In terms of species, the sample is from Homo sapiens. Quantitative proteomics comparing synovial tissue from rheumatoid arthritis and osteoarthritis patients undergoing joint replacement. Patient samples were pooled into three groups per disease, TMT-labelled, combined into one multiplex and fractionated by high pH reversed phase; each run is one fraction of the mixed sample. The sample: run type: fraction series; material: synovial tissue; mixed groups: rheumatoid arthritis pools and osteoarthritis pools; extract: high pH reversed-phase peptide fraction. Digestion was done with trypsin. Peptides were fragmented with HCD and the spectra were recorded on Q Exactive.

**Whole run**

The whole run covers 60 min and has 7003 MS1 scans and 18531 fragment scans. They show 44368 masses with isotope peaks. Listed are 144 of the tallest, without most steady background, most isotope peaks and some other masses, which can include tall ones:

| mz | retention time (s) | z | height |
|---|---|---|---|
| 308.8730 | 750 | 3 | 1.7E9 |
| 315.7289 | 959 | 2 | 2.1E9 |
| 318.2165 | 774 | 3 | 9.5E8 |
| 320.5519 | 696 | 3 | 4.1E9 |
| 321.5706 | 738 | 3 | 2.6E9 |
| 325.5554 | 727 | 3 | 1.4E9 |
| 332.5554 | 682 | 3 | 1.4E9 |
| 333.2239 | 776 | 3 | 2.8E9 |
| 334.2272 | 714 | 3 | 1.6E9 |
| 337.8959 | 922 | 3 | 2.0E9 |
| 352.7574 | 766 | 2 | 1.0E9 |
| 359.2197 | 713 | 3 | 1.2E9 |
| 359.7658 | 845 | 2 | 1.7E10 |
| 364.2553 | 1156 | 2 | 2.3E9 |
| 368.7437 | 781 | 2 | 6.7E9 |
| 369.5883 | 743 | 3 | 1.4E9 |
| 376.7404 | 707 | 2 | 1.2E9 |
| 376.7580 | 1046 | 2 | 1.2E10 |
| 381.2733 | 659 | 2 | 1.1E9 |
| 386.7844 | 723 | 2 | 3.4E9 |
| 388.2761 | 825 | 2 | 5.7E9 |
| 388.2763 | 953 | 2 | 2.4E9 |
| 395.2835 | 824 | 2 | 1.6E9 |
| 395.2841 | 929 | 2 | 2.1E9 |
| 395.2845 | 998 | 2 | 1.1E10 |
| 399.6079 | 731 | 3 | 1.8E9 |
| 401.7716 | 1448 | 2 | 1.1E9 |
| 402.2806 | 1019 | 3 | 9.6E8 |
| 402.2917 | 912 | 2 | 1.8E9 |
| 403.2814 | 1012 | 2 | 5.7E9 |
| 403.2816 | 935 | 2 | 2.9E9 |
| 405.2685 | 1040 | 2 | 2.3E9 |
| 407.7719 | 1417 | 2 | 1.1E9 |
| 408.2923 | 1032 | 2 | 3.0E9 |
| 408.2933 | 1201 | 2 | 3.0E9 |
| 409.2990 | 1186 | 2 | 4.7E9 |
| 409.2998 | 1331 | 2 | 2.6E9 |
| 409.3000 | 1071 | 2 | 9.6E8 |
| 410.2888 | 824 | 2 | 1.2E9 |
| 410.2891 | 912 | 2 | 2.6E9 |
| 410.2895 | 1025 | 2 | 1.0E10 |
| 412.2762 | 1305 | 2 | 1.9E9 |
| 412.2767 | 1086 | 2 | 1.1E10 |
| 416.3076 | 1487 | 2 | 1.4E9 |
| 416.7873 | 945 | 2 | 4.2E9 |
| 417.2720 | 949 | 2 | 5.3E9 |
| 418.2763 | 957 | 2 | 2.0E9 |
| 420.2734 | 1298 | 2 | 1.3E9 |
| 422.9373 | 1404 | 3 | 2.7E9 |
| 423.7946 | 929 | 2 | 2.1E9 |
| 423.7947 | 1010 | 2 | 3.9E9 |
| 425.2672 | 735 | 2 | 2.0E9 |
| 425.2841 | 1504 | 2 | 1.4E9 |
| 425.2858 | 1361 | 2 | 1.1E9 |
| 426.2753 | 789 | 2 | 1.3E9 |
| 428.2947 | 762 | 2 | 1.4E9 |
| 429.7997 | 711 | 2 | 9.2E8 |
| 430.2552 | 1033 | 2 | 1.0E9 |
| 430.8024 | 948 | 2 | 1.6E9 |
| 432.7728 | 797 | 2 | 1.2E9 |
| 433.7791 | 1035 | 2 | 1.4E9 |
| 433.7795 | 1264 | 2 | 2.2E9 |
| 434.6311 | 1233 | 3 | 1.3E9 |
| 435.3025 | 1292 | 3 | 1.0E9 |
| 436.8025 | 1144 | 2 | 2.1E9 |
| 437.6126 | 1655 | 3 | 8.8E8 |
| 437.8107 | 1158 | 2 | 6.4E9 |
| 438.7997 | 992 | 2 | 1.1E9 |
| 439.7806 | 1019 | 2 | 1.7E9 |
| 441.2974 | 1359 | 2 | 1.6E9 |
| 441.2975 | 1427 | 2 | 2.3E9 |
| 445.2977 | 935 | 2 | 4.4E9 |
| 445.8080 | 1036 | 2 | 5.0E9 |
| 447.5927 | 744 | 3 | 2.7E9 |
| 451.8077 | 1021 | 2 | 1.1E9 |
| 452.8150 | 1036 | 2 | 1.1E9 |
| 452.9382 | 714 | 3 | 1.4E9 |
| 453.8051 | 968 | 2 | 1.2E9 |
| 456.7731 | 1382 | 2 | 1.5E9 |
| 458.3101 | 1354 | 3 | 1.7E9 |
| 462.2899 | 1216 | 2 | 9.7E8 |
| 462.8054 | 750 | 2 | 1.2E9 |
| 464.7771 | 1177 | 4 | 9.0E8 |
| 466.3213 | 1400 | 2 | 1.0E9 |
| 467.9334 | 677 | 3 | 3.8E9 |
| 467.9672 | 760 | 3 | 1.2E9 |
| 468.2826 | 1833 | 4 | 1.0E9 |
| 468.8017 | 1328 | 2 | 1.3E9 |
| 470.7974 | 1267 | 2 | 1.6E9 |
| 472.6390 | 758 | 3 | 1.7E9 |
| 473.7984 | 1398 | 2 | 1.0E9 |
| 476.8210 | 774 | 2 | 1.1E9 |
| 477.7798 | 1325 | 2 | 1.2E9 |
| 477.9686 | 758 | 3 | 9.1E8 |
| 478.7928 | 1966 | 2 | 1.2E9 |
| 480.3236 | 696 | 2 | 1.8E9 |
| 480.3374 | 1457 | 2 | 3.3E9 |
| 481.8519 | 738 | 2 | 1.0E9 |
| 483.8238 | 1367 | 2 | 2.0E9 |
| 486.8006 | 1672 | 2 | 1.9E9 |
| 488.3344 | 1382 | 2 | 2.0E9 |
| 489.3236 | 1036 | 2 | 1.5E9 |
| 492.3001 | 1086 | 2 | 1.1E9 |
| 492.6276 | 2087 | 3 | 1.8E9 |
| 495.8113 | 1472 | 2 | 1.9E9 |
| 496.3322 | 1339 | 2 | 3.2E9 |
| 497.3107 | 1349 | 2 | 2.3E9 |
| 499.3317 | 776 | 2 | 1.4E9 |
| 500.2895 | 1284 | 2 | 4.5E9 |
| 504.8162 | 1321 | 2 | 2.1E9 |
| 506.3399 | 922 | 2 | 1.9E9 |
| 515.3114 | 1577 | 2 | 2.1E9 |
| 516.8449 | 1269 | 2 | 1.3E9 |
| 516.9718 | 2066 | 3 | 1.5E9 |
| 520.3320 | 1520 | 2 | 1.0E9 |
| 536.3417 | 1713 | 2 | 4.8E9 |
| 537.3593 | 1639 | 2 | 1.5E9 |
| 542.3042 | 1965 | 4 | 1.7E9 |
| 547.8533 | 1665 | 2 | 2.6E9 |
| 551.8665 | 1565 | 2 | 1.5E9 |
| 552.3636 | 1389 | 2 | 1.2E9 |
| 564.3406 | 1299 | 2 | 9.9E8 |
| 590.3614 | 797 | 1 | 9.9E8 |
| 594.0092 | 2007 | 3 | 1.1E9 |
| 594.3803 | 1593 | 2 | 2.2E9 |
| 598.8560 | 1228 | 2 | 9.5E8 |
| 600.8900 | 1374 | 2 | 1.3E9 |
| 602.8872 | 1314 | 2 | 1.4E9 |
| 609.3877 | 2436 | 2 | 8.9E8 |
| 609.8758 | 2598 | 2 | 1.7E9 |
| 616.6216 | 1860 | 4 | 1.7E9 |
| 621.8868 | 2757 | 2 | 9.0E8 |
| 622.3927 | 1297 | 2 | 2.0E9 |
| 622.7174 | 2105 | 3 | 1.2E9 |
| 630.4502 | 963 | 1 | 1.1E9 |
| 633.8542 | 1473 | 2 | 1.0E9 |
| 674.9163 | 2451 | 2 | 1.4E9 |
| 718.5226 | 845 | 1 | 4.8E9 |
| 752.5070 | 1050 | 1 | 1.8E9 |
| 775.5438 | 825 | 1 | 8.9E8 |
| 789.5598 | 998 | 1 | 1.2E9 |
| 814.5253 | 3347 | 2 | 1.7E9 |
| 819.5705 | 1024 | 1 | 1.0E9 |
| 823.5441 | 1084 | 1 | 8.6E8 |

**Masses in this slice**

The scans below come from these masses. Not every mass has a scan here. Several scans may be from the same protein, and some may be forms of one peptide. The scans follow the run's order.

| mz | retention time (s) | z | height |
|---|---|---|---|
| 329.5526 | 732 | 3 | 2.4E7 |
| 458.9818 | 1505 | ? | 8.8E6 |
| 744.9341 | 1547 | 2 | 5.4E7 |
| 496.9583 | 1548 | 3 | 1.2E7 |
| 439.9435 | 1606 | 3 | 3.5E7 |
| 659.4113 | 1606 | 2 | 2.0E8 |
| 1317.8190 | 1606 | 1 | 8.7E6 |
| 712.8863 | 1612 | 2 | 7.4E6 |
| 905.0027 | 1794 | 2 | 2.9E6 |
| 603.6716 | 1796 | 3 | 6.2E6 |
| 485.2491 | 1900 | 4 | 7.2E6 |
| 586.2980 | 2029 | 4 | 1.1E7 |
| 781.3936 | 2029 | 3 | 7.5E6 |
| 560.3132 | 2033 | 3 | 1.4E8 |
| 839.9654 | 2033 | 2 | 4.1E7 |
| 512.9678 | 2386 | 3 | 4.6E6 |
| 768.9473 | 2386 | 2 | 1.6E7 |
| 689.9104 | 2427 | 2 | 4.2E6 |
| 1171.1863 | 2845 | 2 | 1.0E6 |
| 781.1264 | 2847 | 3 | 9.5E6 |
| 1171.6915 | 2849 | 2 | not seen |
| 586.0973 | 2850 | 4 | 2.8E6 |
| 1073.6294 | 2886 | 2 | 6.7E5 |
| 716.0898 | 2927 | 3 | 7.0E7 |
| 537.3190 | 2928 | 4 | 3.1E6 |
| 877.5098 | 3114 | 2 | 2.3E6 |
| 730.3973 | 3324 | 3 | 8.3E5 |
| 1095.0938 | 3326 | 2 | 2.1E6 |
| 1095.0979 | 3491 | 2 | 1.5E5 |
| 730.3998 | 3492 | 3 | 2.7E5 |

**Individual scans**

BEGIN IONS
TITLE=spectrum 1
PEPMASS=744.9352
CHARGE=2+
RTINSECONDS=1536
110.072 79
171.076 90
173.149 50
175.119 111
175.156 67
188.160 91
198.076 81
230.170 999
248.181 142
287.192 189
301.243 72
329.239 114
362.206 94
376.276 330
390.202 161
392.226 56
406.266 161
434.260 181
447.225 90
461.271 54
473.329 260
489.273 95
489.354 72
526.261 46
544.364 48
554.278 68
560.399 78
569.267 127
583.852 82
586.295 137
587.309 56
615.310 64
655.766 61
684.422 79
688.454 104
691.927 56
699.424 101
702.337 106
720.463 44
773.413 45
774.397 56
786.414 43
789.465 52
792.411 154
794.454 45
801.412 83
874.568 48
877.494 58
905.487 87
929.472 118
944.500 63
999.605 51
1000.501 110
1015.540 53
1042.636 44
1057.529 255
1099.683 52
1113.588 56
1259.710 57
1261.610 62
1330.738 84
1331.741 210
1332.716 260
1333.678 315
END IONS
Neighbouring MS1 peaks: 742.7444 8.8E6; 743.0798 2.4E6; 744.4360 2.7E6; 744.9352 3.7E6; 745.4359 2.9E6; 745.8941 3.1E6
Peaks accounted for:
y1 +K[TMT6plex] 376.276
y2 +I 489.354
y3 +A 560.399
y4 +Q 688.454
y6 +SV 874.568
y8 +PA 1042.636
y9 +G 1099.683
b1 +[TMT6plex]-C[Carbamidomethyl] 390.202
b2 +G 447.225
b4 +PA 615.310
b5 +S 702.337
b6 +V 801.412
b7 +Q 929.472
b8 +A 1000.501
b9 +I 1113.588
b3-H2O 526.261
a1 362.206
a6 773.413
intact tag 230.170
Call: [TMT6plex]-C[Carbamidomethyl]GPASVQAIK[TMT6plex]
Chance of being right: 0.99
From: Coagulation factor XIII A chain (F13A1, P00488)

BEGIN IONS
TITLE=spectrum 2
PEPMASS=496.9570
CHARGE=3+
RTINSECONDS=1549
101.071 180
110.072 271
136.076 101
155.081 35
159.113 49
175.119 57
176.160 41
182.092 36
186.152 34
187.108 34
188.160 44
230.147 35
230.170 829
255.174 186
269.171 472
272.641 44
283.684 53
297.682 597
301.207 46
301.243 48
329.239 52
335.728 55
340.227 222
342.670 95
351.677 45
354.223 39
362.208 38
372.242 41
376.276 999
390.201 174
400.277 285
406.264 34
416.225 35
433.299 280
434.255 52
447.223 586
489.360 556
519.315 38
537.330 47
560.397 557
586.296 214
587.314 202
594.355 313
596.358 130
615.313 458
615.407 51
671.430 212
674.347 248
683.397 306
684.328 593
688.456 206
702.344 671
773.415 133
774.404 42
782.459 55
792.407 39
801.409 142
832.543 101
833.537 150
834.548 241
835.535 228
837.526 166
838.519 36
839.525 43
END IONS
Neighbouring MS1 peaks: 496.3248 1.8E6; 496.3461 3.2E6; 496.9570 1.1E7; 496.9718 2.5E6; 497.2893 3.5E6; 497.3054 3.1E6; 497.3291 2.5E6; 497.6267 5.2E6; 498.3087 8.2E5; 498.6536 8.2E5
The same neutral mass as scan 1, at another charge and at about the same time. Recurring here: scan 1's b2, b4, b5, b6, y1, y2, y3 and y4.
Peaks accounted for:
y1 +K[TMT6plex] 376.276
y2 +I 489.360
y3 +A 560.397
y4 +Q 688.456
b1 +[TMT6plex]-C[Carbamidomethyl] 390.201
b2 +G 447.223
b4 +PA 615.313
b5 +S 702.344
b6 +V 801.409
y4-NH3 671.430
b5-H2O 684.328
a1 362.208
a4 587.314
a5 674.347
a6 773.415
internal-GP 155.081
internal-SV-CO 159.113
internal-SV 187.108
Q immonium 101.071
intact tag 230.170
Call: [TMT6plex]-C[Carbamidomethyl]GPASVQAIK[TMT6plex]
Chance of being right: 0.99
From: Coagulation factor XIII A chain (F13A1, P00488)

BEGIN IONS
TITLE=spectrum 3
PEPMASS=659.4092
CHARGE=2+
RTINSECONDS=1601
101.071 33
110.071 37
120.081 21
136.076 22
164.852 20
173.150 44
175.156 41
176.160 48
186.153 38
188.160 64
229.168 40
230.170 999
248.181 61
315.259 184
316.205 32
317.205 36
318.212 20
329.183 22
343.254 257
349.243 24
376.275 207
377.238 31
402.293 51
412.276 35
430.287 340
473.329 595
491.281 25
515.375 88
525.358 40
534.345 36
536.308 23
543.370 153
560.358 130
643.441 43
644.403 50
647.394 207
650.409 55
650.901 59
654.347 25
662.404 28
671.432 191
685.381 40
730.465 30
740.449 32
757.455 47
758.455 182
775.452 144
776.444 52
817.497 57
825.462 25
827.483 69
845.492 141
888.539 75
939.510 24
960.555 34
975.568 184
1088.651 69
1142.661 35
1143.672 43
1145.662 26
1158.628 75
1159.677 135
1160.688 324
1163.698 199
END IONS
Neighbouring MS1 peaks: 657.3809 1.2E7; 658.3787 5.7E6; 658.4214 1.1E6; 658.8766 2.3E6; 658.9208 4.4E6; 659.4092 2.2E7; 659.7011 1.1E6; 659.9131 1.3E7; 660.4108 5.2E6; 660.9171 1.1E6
Peaks accounted for:
y1 +K[TMT6plex] 376.275
y2 +P 473.329
y3 +S 560.358
y4 +S 647.394
y5 +Q 775.452
y6 +I 888.539
y7 +S 975.568
b1 +[TMT6plex]-L 343.254
b2 +S 430.287
b3 +I 543.370
b4 +Q 671.432
b5 +S 758.455
b6 +S 845.492
b2-H2O 412.276
b3-H2O 525.358
b5-H2O 740.449
b6-H2O 827.483
a1 315.259
a2 402.293
a3 515.375
a5 730.465
a6 817.497
precursor-H2O++ 650.409
precursor-NH3++ 650.901
internal-SIQ 329.183
Q immonium 101.071
intact tag 230.170
Call: [TMT6plex]-LSIQSSPK[TMT6plex]
Chance of being right: 0.99
From: Coagulation factor XIII A chain (F13A1, P00488)

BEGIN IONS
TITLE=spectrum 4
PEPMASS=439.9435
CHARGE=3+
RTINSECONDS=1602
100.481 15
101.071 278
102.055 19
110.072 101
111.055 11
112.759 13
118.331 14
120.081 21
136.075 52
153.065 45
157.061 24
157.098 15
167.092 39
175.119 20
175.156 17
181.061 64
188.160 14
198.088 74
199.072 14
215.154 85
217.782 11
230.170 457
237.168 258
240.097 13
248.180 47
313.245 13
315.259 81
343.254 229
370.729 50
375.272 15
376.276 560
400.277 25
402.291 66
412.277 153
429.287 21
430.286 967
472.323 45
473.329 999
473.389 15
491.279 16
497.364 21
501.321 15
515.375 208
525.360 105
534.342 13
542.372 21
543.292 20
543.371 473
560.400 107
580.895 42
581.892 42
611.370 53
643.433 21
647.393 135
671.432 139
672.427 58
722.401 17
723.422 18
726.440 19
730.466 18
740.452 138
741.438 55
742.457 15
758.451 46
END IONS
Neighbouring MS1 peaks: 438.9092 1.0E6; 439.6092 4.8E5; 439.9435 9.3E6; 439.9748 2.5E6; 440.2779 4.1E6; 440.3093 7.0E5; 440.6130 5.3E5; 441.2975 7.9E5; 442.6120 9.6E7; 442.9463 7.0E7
Same neutral mass as scan 3, in a different charge state and at about the same time. The peaks in common include that scan's b1, b2, b3, b4, y1, y2 and y4.
Peaks accounted for:
y1 +K[TMT6plex] 376.276
y2 +P 473.329
y2++ 237.168
y4 +SS 647.393
b1 +[TMT6plex]-L 343.254
b2 +S 430.286
b3 +I 543.371
b4 +Q 671.432
b2-H2O 412.277
b3-H2O 525.360
b5-H2O 740.452
b5-NH3 741.438
a1 315.259
a2 402.291
a3 515.375
a4 643.433
Q immonium 101.071
intact tag 230.170
Call: [TMT6plex]-LSIQSSPK[TMT6plex]
Chance of being right: 0.99
From: Coagulation factor XIII A chain (F13A1, P00488)

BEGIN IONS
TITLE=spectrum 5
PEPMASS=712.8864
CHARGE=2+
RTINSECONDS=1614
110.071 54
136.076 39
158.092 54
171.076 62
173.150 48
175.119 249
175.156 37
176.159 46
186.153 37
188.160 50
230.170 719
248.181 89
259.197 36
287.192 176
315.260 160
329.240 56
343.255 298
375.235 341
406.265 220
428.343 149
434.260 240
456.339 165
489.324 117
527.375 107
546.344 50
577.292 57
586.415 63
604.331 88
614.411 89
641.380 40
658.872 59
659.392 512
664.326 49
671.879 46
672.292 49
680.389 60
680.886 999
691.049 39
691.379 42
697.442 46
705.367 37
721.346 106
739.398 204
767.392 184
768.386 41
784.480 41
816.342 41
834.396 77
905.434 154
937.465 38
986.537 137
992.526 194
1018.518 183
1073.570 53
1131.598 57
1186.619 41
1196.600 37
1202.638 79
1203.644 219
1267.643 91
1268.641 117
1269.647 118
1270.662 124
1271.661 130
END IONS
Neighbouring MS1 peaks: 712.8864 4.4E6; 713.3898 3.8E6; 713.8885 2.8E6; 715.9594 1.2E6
Peaks accounted for:
y1 +R 175.119
y3 +SL 375.235
y5 +SD 577.292
y6 +S 664.326
b1 +[TMT6plex]-L 343.255
b2 +I 456.339
b3 +A 527.375
b4 +S 614.411
y1-NH3 158.092
y8-CH4SO 834.396
y9-CH4SO 905.434
y10-CH4SO 1018.518
b5-CH4SO 697.442
b6-CH4SO 784.480
b8-CH4SO 986.537
b9-CH4SO 1073.570
a1 315.260
a2 428.343
a4 586.415
precursor-CH4SO++ 680.886
intact tag 230.170
Call: [TMT6plex]-LIASM[Oxidation]SSDSLR
Chance of being right: 0.99
From: Coagulation factor XIII A chain (F13A1, P00488)

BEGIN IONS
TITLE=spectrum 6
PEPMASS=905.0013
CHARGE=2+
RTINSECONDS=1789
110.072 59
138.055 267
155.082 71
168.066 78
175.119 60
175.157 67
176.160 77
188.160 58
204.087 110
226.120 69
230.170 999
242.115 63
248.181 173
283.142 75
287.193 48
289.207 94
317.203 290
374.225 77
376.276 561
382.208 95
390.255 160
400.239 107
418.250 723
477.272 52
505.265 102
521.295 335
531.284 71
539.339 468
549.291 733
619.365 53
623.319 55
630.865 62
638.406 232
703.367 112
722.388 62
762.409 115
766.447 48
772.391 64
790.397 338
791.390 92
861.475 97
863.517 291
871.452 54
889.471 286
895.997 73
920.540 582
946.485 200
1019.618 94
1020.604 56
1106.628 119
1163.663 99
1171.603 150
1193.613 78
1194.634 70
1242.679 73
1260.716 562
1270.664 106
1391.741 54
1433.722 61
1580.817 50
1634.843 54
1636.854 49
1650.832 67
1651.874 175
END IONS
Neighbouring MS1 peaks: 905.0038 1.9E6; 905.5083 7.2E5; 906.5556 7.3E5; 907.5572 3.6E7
Peaks accounted for:
y1 +K[TMT6plex] 376.276
y2 +Y 539.339
y3 +V 638.406
y5 +PQ 863.517
y6 +G 920.540
y7 +V 1019.618
y8 +S 1106.628
y9 +G 1163.663
y10 +P 1260.716
y10++ 630.865
y11 +M 1391.741
b1 +[TMT6plex]-S 317.203
b2 +T 418.250
b3 +M 549.291
b5 +PG 703.367
b6 +S 790.397
b7 +V 889.471
b8 +G 946.485
b10 +PQ 1171.603
b11 +V 1270.664
b12 +Y 1433.722
b2-H2O 400.239
b3-H2O 531.284
b6-H2O 772.391
b7-H2O 871.452
a1 289.207
a2 390.255
a3 521.295
a7 861.475
a11 1242.679
precursor-H2O++ 895.997
internal-PG 155.082
internal-PQ 226.120
internal-PGS 242.115
internal-GPQ 283.142
internal-VGPQ 382.208
intact tag 230.170
Call: [TMT6plex]-STMPGSVGPQVYK[TMT6plex]
Chance of being right: 0.99
From: Delta-sarcoglycan (SGCD, Q92629)

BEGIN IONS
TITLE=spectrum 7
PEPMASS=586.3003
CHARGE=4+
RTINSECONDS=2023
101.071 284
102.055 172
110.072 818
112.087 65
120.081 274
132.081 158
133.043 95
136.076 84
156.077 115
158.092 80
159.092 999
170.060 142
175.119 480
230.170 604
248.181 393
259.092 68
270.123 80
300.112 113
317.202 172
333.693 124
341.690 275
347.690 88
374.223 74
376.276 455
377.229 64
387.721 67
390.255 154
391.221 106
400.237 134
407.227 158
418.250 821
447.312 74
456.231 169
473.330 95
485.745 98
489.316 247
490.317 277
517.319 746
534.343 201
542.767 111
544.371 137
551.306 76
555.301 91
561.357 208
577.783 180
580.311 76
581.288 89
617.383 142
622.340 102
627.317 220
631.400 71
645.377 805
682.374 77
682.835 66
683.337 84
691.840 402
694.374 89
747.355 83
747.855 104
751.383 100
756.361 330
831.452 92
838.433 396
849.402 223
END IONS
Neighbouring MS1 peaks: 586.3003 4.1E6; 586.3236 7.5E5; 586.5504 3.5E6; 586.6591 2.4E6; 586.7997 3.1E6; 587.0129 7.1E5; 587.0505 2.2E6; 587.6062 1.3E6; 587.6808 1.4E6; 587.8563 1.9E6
Peaks accounted for:
y1 +R 175.119
y4 +SGH 456.231
y5 +V 555.301
y7 +PW 838.433
y9++ +C[Carbamidomethyl]R 577.783
y10++ +V 627.317
y11++ +E 691.840
y12++ +E 756.361
y13++ +W 849.402
b1 +[TMT6plex]-S 317.202
b2 +T 418.250
b3 +V 517.319
b4 +Q 645.377
b5 +W 831.452
y1-NH3 158.092
y11-H2O++ 682.835
y12-H2O++ 747.355
y12-NH3++ 747.855
b2-H2O 400.237
a2 390.255
a4 617.383
internal-EE 259.092
Q immonium 101.071
E immonium 102.055
H immonium 110.072
R-NH3 immonium 112.087
C(cam) immonium 133.043
W immonium 159.092
intact tag 230.170
y11-H2O++ M+1 683.337
Call: [TMT6plex]-STVQWEEVC[Carbamidomethyl]RPWVSGHR
Chance of being right: 0.99
From: Coagulation factor XIII A chain (F13A1, P00488)

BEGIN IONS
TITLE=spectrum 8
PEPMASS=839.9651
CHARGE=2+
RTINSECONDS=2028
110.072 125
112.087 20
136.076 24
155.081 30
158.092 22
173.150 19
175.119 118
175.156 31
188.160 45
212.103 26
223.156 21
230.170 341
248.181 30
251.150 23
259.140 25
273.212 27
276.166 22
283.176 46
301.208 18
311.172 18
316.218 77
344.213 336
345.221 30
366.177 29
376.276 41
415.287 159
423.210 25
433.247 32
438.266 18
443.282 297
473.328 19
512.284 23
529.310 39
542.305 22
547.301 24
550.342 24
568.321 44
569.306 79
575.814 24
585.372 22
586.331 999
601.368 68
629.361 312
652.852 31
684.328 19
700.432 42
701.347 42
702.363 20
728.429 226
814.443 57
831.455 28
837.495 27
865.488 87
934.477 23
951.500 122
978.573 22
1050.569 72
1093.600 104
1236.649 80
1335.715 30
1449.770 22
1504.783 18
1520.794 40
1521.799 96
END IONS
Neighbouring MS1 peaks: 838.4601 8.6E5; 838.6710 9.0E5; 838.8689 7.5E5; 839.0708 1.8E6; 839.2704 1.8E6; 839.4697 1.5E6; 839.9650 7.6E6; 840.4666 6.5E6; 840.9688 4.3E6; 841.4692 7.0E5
Peaks accounted for:
y1 +R 175.119
y2 +T 276.166
y5 +PGV 529.310
y6 +G 586.331
y8 +LD 814.443
y9 +H 951.500
y10 +V 1050.569
y11 +W 1236.649
y12 +V 1335.715
b1 +[TMT6plex]-N 344.213
b2 +V 443.282
b3 +W 629.361
b4 +V 728.429
b5 +H 865.488
b6 +L 978.573
b7 +D 1093.600
b7++ 547.301
b8++ +G 575.814
b10++ +PG 652.852
y1-NH3 158.092
y2-NH3 259.140
y5-NH3 512.284
y6-H2O 568.321
y6-NH3 569.306
y7-NH3 684.328
y9-NH3 934.477
a1 316.218
a2 415.287
a3 601.368
a4 700.432
a5 837.495
precursor-NH3++ 831.455
internal-GP 155.081
internal-GPG 212.103
internal-HL-CO 223.156
internal-HL 251.150
internal-GPGV 311.172
internal-HLD 366.177
H immonium 110.072
R-NH3 immonium 112.087
intact tag 230.170
Call: [TMT6plex]-NVWVHLDGPGVTR
Chance of being right: 0.99
From: Coagulation factor XIII A chain (F13A1, P00488)

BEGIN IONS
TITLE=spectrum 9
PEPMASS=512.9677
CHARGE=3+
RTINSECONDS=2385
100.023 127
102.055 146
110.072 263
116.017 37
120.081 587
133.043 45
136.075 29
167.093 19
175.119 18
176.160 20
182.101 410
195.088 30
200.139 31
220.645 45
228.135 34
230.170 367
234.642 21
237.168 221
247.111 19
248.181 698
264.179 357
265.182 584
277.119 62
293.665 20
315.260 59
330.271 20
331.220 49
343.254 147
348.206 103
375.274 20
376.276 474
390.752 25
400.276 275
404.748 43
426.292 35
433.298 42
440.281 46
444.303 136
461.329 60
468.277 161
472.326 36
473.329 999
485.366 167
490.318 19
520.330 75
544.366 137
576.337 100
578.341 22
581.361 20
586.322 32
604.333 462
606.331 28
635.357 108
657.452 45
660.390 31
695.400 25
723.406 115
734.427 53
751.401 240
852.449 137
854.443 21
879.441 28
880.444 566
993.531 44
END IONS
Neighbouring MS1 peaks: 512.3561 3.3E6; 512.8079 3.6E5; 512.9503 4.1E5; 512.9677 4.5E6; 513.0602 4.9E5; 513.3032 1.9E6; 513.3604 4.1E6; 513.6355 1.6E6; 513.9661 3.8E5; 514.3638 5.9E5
Peaks accounted for:
y1 +K[TMT6plex] 376.276
y2 +P 473.329
y2++ 237.168
y3 +A 544.366
y4 +L 657.452
b1 +[TMT6plex]-L 343.254
b2 +T 444.303
b3 +C[Carbamidomethyl] 604.333
b4 +F 751.401
b5 +E 880.444
b6 +L 993.531
b2-H2O 426.292
b3-H2O 586.322
a1 315.260
a3 576.337
a4 723.406
a5 852.449
internal-FE 277.119
E immonium 102.055
F immonium 120.081
C(cam) immonium 133.043
intact tag 230.170
Call: [TMT6plex]-LTC[Carbamidomethyl]FELAPK[TMT6plex]
Chance of being right: 0.99
From: Gamma-interferon-inducible protein 16 (IFI16, Q16666)

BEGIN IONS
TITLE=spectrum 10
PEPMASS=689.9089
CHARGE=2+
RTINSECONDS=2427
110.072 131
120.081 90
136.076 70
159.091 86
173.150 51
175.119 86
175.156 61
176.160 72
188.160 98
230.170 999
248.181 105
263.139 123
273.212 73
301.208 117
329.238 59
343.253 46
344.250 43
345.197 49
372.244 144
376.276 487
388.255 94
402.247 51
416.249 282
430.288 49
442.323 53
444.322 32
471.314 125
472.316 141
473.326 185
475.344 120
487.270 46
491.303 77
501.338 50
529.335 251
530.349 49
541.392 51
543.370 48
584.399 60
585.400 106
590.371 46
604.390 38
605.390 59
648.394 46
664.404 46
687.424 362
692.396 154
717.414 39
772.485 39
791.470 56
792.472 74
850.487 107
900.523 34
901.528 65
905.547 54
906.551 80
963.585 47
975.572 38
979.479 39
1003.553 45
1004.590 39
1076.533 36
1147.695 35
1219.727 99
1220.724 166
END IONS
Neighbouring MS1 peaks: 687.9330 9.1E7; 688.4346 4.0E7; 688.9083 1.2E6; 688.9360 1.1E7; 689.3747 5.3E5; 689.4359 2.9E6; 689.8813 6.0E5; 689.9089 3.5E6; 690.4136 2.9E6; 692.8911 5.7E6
Peaks accounted for:
y1 +K[TMT6plex] 376.276
y2 +D 491.303
y3 +V 590.371
y4 +P 687.424
y5 +Y 850.487
b1 +[TMT6plex]-W 416.249
b2 +L 529.335
b3 +Y 692.396
b6 +PVD 1003.553
a1 388.255
a2 501.338
a3 664.404
Y immonium 136.076
W immonium 159.091
intact tag 230.170
Call: [TMT6plex]-WLYPVDK[TMT6plex]
Chance of being right: 0.99
From: Lipid scramblase CLPTM1L (CLPTM1L, Q96KA5)

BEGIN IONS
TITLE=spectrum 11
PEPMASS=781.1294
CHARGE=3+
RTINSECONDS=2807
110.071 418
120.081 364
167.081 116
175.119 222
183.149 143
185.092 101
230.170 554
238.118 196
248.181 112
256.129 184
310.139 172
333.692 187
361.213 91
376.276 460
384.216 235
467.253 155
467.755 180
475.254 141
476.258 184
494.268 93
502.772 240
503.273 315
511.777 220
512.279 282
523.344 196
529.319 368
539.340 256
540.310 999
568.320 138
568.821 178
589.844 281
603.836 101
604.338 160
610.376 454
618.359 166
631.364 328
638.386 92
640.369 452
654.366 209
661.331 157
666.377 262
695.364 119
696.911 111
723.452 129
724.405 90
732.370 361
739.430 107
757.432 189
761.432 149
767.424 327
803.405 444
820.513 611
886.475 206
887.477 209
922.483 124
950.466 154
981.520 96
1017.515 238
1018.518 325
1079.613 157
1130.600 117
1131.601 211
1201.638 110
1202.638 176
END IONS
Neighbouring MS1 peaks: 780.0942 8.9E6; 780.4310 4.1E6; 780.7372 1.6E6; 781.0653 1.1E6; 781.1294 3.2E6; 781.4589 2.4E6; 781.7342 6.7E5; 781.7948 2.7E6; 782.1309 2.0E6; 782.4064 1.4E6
Peaks accounted for:
y1 +K[TMT6plex] 376.276
y2 +F 523.344
y3 +S 610.376
y5 +PL 820.513
b5 1079.613
b5++ 540.310
b6++ +V 589.844
b7++ +T 640.369
b8++ +L 696.911
b9++ +E 761.432
b7-H2O++ 631.364
F immonium 120.081
intact tag 230.170
Call: [TMT6plex]-K[TMT6plex]ETFDVTLEPLSFK[TMT6plex]
Chance of being right: 0.99
From: Coagulation factor XIII A chain (F13A1, P00488)

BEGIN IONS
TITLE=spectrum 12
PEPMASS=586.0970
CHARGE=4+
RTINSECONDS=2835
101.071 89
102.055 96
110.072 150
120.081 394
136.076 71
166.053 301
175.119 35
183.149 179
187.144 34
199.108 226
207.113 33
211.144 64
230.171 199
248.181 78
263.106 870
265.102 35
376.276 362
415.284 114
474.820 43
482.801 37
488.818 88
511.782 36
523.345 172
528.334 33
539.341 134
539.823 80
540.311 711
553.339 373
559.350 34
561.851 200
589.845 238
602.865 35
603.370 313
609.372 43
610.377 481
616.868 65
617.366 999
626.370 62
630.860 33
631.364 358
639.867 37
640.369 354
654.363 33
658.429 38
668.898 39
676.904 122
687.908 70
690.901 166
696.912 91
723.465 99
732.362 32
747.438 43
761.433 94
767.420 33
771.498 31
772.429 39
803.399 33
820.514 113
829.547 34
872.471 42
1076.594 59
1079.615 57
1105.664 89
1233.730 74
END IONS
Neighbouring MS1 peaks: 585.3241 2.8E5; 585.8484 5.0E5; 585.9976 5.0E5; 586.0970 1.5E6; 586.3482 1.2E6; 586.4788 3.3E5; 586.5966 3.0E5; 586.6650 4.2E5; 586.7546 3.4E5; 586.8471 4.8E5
Same neutral mass as scan 11, at another charge and at about the same time. Recurring here: that scan's b6++, b7++, b8++, b9++, y1, y2, y3 and y5.
Peaks accounted for:
y1 +K[TMT6plex] 376.276
y2 +F 523.345
y3 +S 610.377
y4 +L 723.465
y5 +P 820.514
b4++ 482.801
b5 +D 1079.615
b5++ 540.311
b6++ +V 589.845
b7++ +T 640.369
b8++ +L 696.912
b9++ +E 761.433
b7-H2O++ 631.364
b8-H2O++ 687.908
E immonium 102.055
F immonium 120.081
intact tag 230.171
Call: [TMT6plex]-K[TMT6plex]ETFDVTLEPLSFK[TMT6plex]
Chance of being right: 0.99
From: Coagulation factor XIII A chain (F13A1, P00488)

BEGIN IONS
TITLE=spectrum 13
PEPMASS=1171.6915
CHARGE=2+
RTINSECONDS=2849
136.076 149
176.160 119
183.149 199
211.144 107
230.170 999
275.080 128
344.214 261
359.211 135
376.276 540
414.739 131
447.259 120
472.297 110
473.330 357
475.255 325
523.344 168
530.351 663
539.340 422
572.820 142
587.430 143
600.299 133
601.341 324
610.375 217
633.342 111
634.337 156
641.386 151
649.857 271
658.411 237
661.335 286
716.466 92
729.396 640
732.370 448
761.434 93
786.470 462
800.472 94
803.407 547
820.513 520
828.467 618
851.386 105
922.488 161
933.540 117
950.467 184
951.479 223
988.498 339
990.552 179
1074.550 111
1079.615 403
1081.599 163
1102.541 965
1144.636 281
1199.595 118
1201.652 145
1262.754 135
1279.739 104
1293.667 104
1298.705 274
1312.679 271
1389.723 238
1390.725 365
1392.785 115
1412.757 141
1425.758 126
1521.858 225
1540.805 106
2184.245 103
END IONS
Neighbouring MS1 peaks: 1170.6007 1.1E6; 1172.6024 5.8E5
Peaks accounted for:
y1 +K[TMT6plex] 376.276
y2 +F 523.344
y3 +S 610.375
y5 +PL 820.513
y9 1262.754
b1 +[TMT6plex]-K[TMT6plex] 587.430
b2 +E 716.466
b5 +TFD 1079.615
b7 +VT 1279.739
b9 +LE 1521.858
b9++ 761.434
intact tag 230.170
Call: [TMT6plex]-K[TMT6plex]ETFDVTLEPLSFK[TMT6plex] at M+1
Chance of being right: 0.99
From: Coagulation factor XIII A chain (F13A1, P00488)

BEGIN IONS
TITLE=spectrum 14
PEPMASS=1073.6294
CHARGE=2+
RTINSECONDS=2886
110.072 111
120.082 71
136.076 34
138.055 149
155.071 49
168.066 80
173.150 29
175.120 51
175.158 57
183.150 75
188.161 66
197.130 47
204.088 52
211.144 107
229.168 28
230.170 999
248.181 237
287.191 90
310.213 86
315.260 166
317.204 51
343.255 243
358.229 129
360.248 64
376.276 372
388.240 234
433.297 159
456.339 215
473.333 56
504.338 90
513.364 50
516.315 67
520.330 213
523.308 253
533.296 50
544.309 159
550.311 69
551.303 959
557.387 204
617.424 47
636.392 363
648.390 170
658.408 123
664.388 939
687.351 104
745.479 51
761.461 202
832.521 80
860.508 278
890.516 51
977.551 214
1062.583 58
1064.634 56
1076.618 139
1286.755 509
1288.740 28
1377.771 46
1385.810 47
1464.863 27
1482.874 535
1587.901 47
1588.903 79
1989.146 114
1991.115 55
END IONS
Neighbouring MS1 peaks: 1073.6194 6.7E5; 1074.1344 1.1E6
Peaks accounted for:
y1 +K[TMT6plex] 376.276
y2 +G 433.297
y3 +S 520.330
y4 +Q 648.390
y6 +EL 890.516
y7 +S 977.551
y8 +V 1076.618
y10 +PI 1286.755
y12 +PV 1482.874
b1 +[TMT6plex]-G 287.191
b2 +T 388.240
b3 +Y 551.303
b4 +I 664.388
b6 +PV 860.508
y12-H2O 1464.863
b3-H2O 533.296
a2 360.248
a3 523.308
a4 636.392
precursor-H2O++ 1064.634
internal-IP-CO 183.150
internal-PV 197.130
internal-IP 211.144
internal-IPV 310.213
Y immonium 136.076
intact tag 230.170
Call: [TMT6plex]-GTYIPVPIVSELQSGK[TMT6plex]
Chance of being right: 0.99
From: Coagulation factor XIII A chain (F13A1, P00488)

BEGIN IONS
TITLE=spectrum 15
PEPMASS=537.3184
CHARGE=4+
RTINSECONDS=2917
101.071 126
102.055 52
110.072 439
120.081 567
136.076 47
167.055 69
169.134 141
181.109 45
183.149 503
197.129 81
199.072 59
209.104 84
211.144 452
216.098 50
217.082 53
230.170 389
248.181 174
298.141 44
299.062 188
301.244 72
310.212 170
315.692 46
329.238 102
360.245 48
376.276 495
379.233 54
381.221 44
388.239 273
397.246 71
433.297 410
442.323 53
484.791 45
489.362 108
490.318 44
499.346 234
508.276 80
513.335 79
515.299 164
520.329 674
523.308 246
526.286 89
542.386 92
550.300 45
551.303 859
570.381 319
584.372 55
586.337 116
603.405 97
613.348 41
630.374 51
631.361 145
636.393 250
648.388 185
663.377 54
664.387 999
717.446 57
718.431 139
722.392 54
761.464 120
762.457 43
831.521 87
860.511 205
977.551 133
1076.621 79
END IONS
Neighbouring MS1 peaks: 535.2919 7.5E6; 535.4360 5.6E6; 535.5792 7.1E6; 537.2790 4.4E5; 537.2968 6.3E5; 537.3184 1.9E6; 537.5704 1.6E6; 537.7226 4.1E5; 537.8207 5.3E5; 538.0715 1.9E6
The same neutral mass as scan 14, in a different charge state. Recurring here: that scan's b4, b6, y1, y2, y3, y4, y7 and y8.
Peaks accounted for:
y1 +K[TMT6plex] 376.276
y2 +G 433.297
y3 +S 520.329
y4 +Q 648.388
y7 +SEL 977.551
y8 +V 1076.621
b2 +[TMT6plex]-GT 388.239
b3 +Y 551.303
b4 +I 664.387
b6 +PV 860.511
y4-H2O 630.374
y4-NH3 631.361
y4-H2O++ 315.692
a2 360.245
a3 523.308
a4 636.393
internal-PV-CO 169.134
internal-IP-CO 183.149
internal-PV 197.129
internal-SE-H2O 199.072
internal-IP 211.144
internal-QS 216.098
internal-SE 217.082
internal-IPV 310.212
internal-PIVS 397.246
internal-PIVSE 526.286
Q immonium 101.071
E immonium 102.055
Y immonium 136.076
intact tag 230.170
Call: [TMT6plex]-GTYIPVPIVSELQSGK[TMT6plex]
Chance of being right: 0.99
From: Coagulation factor XIII A chain (F13A1, P00488)

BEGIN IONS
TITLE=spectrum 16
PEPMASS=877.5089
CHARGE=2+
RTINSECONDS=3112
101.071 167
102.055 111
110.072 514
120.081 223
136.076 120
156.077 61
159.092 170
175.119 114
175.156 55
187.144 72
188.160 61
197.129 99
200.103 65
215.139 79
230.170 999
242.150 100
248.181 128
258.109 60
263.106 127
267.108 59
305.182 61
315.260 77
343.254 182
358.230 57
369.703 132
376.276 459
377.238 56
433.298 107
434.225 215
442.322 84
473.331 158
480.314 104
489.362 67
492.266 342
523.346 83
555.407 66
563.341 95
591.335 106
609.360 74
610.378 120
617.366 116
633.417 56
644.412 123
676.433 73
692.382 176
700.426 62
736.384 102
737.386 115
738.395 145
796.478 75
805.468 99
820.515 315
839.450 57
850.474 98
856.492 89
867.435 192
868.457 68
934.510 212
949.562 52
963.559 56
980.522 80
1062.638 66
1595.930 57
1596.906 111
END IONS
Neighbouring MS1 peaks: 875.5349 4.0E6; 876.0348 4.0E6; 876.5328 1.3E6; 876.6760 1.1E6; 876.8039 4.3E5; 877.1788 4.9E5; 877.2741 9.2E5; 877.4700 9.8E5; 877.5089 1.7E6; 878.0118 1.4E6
Compared with scan 12, this peptide measures about 587.36 Da lighter. Recurring here: that scan's y1, y2, y3 and y5. Moved by the same mass: scan 12's b5 to 492.266 (b2 here).
Peaks accounted for:
y1 +K[TMT6plex] 376.276
y2 +F 523.346
y3 +S 610.378
y5 +PL 820.515
y6 +E 949.562
y7 +L 1062.638
b1 +[TMT6plex]-F 377.238
b2 +D 492.266
b3 +V 591.335
b4 +T 692.382
b5 +L 805.468
b6 +E 934.510
a3 563.341
E immonium 102.055
F immonium 120.081
intact tag 230.170
Call: [TMT6plex]-FDVTLEPLSFK[TMT6plex]
Chance of being right: 0.99
From: Coagulation factor XIII A chain (F13A1, P00488)

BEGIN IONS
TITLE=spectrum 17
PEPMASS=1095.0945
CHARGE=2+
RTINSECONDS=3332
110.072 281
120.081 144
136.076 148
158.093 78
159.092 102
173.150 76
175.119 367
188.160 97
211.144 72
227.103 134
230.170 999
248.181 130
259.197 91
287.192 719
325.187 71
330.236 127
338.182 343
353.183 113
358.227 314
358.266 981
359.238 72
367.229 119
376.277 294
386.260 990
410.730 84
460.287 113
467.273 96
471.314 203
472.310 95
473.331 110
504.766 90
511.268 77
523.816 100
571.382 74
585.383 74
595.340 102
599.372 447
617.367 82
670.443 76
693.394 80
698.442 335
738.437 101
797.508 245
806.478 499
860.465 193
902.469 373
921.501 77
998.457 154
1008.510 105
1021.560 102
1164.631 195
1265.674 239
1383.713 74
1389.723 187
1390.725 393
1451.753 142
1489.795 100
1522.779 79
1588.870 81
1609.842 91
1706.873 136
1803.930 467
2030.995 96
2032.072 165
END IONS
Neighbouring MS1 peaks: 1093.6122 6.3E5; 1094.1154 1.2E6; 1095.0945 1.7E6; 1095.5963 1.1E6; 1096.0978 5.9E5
Peaks accounted for:
y1 +R 175.119
y2 +Y 338.182
y5 +LLE 693.394
y6 +I 806.478
y7 +D 921.501
y10 +GSV 1164.631
y11 +T 1265.674
y12 +W 1451.753
y13 +A 1522.779
y15 +PS 1706.873
y16 +P 1803.930
y16++ 902.469
b1 +[TMT6plex]-G 287.192
b2 +V 386.260
b6 738.437
b12 1383.713
y1-NH3 158.093
a1 259.197
a2 358.266
internal-PPSA 353.183
Y immonium 136.076
W immonium 159.092
intact tag 230.170
Call: [TMT6plex]-GVPPSAWTGSVDILLEYR
Chance of being right: 0.99
From: Coagulation factor XIII A chain (F13A1, P00488)

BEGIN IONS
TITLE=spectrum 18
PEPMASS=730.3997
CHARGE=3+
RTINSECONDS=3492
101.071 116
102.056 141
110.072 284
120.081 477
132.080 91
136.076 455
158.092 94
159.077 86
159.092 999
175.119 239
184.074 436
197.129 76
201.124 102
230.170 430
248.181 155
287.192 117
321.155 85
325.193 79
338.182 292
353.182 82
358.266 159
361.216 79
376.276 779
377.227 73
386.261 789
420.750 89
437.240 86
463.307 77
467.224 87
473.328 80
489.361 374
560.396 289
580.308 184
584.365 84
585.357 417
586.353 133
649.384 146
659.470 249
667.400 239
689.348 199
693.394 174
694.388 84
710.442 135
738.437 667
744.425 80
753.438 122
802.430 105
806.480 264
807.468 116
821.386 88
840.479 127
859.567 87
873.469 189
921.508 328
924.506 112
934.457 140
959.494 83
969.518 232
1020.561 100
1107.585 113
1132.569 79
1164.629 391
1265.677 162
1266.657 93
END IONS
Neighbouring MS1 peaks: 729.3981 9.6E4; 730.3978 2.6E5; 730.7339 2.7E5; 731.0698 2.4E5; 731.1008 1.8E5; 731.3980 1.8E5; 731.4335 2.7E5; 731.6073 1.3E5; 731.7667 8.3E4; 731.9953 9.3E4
Same neutral mass as scan 17, at another charge, but 3 min later. Recurring here: that scan's b6, y1, y2, y5, y6, y7, y10 and y11.
Peaks accounted for:
y1 +R 175.119
y2 +Y 338.182
y3 +E 467.224
y4 +L 580.308
y5 +L 693.394
y6 +I 806.480
y7 +D 921.508
y10 +GSV 1164.629
y11 +T 1265.677
b1 +[TMT6plex]-G 287.192
b2 +V 386.261
b5 +PPS 667.400
b6 +A 738.437
b7 +W 924.506
y1-NH3 158.092
y2-NH3 321.155
b5-H2O 649.384
a2 358.266
a6 710.442
internal-SA 159.077
internal-VP 197.129
internal-PPSA 353.182
E immonium 102.056
Y immonium 136.076
W immonium 159.092
intact tag 230.170
Call: [TMT6plex]-GVPPSAWTGSVDILLEYR
Chance of being right: 0.99
From: Coagulation factor XIII A chain (F13A1, P00488)

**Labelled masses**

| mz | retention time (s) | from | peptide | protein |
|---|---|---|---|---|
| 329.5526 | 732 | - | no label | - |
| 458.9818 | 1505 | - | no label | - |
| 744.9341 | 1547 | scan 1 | [TMT6plex]-C[Carbamidomethyl]GPASVQAIK[TMT6plex] | F13A1 |
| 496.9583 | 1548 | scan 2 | [TMT6plex]-C[Carbamidomethyl]GPASVQAIK[TMT6plex] | F13A1 |
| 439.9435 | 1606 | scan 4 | [TMT6plex]-LSIQSSPK[TMT6plex] | F13A1 |
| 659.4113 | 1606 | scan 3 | [TMT6plex]-LSIQSSPK[TMT6plex] | F13A1 |
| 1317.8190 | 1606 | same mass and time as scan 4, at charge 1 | [TMT6plex]-LSIQSSPK[TMT6plex] | F13A1 |
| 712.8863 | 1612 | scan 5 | [TMT6plex]-LIASM[Oxidation]SSDSLR | F13A1 |
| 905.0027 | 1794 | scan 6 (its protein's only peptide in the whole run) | [TMT6plex]-STMPGSVGPQVYK[TMT6plex] | SGCD (rests on one peptide) |
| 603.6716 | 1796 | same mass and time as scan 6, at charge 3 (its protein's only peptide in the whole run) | [TMT6plex]-STMPGSVGPQVYK[TMT6plex] | SGCD (rests on one peptide) |
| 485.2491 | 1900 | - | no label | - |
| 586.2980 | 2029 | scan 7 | [TMT6plex]-STVQWEEVC[Carbamidomethyl]RPWVSGHR | F13A1 |
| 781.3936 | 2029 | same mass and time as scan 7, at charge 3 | [TMT6plex]-STVQWEEVC[Carbamidomethyl]RPWVSGHR | F13A1 |
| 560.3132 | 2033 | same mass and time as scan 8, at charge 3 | [TMT6plex]-NVWVHLDGPGVTR | F13A1 |
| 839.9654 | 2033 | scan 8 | [TMT6plex]-NVWVHLDGPGVTR | F13A1 |
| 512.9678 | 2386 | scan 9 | [TMT6plex]-LTC[Carbamidomethyl]FELAPK[TMT6plex] | IFI16 |
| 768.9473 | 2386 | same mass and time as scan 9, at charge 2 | [TMT6plex]-LTC[Carbamidomethyl]FELAPK[TMT6plex] | IFI16 |
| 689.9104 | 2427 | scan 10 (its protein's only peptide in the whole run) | [TMT6plex]-WLYPVDK[TMT6plex] | CLPTM1L (rests on one peptide) |
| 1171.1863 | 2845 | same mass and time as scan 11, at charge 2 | [TMT6plex]-K[TMT6plex]ETFDVTLEPLSFK[TMT6plex] | F13A1 |
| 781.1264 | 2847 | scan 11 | [TMT6plex]-K[TMT6plex]ETFDVTLEPLSFK[TMT6plex] | F13A1 |
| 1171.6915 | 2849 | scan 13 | [TMT6plex]-K[TMT6plex]ETFDVTLEPLSFK[TMT6plex] at M+1 | F13A1 |
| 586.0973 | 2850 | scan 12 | [TMT6plex]-K[TMT6plex]ETFDVTLEPLSFK[TMT6plex] | F13A1 |
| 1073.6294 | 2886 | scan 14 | [TMT6plex]-GTYIPVPIVSELQSGK[TMT6plex] | F13A1 |
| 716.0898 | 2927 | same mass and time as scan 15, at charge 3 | [TMT6plex]-GTYIPVPIVSELQSGK[TMT6plex] | F13A1 |
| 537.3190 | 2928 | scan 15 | [TMT6plex]-GTYIPVPIVSELQSGK[TMT6plex] | F13A1 |
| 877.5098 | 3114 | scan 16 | [TMT6plex]-FDVTLEPLSFK[TMT6plex] | F13A1 |
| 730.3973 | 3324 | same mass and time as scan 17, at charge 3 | [TMT6plex]-GVPPSAWTGSVDILLEYR | F13A1 |
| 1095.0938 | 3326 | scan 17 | [TMT6plex]-GVPPSAWTGSVDILLEYR | F13A1 |
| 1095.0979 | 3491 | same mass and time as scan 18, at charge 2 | [TMT6plex]-GVPPSAWTGSVDILLEYR | F13A1 |
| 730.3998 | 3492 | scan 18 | [TMT6plex]-GVPPSAWTGSVDILLEYR | F13A1 |

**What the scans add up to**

- Scans 1, 2, 3, 4, 5, 7, 8, 11, 12, 13, 14, 15, 16, 17 and 18: 9 peptides of Coagulation factor XIII A chain (F13A1, P00488). These scans cover residues 115-130, 145-152, 287-304, 410-419, 571-584, 663-675, 688-704 and 706-716 of its 732 residues.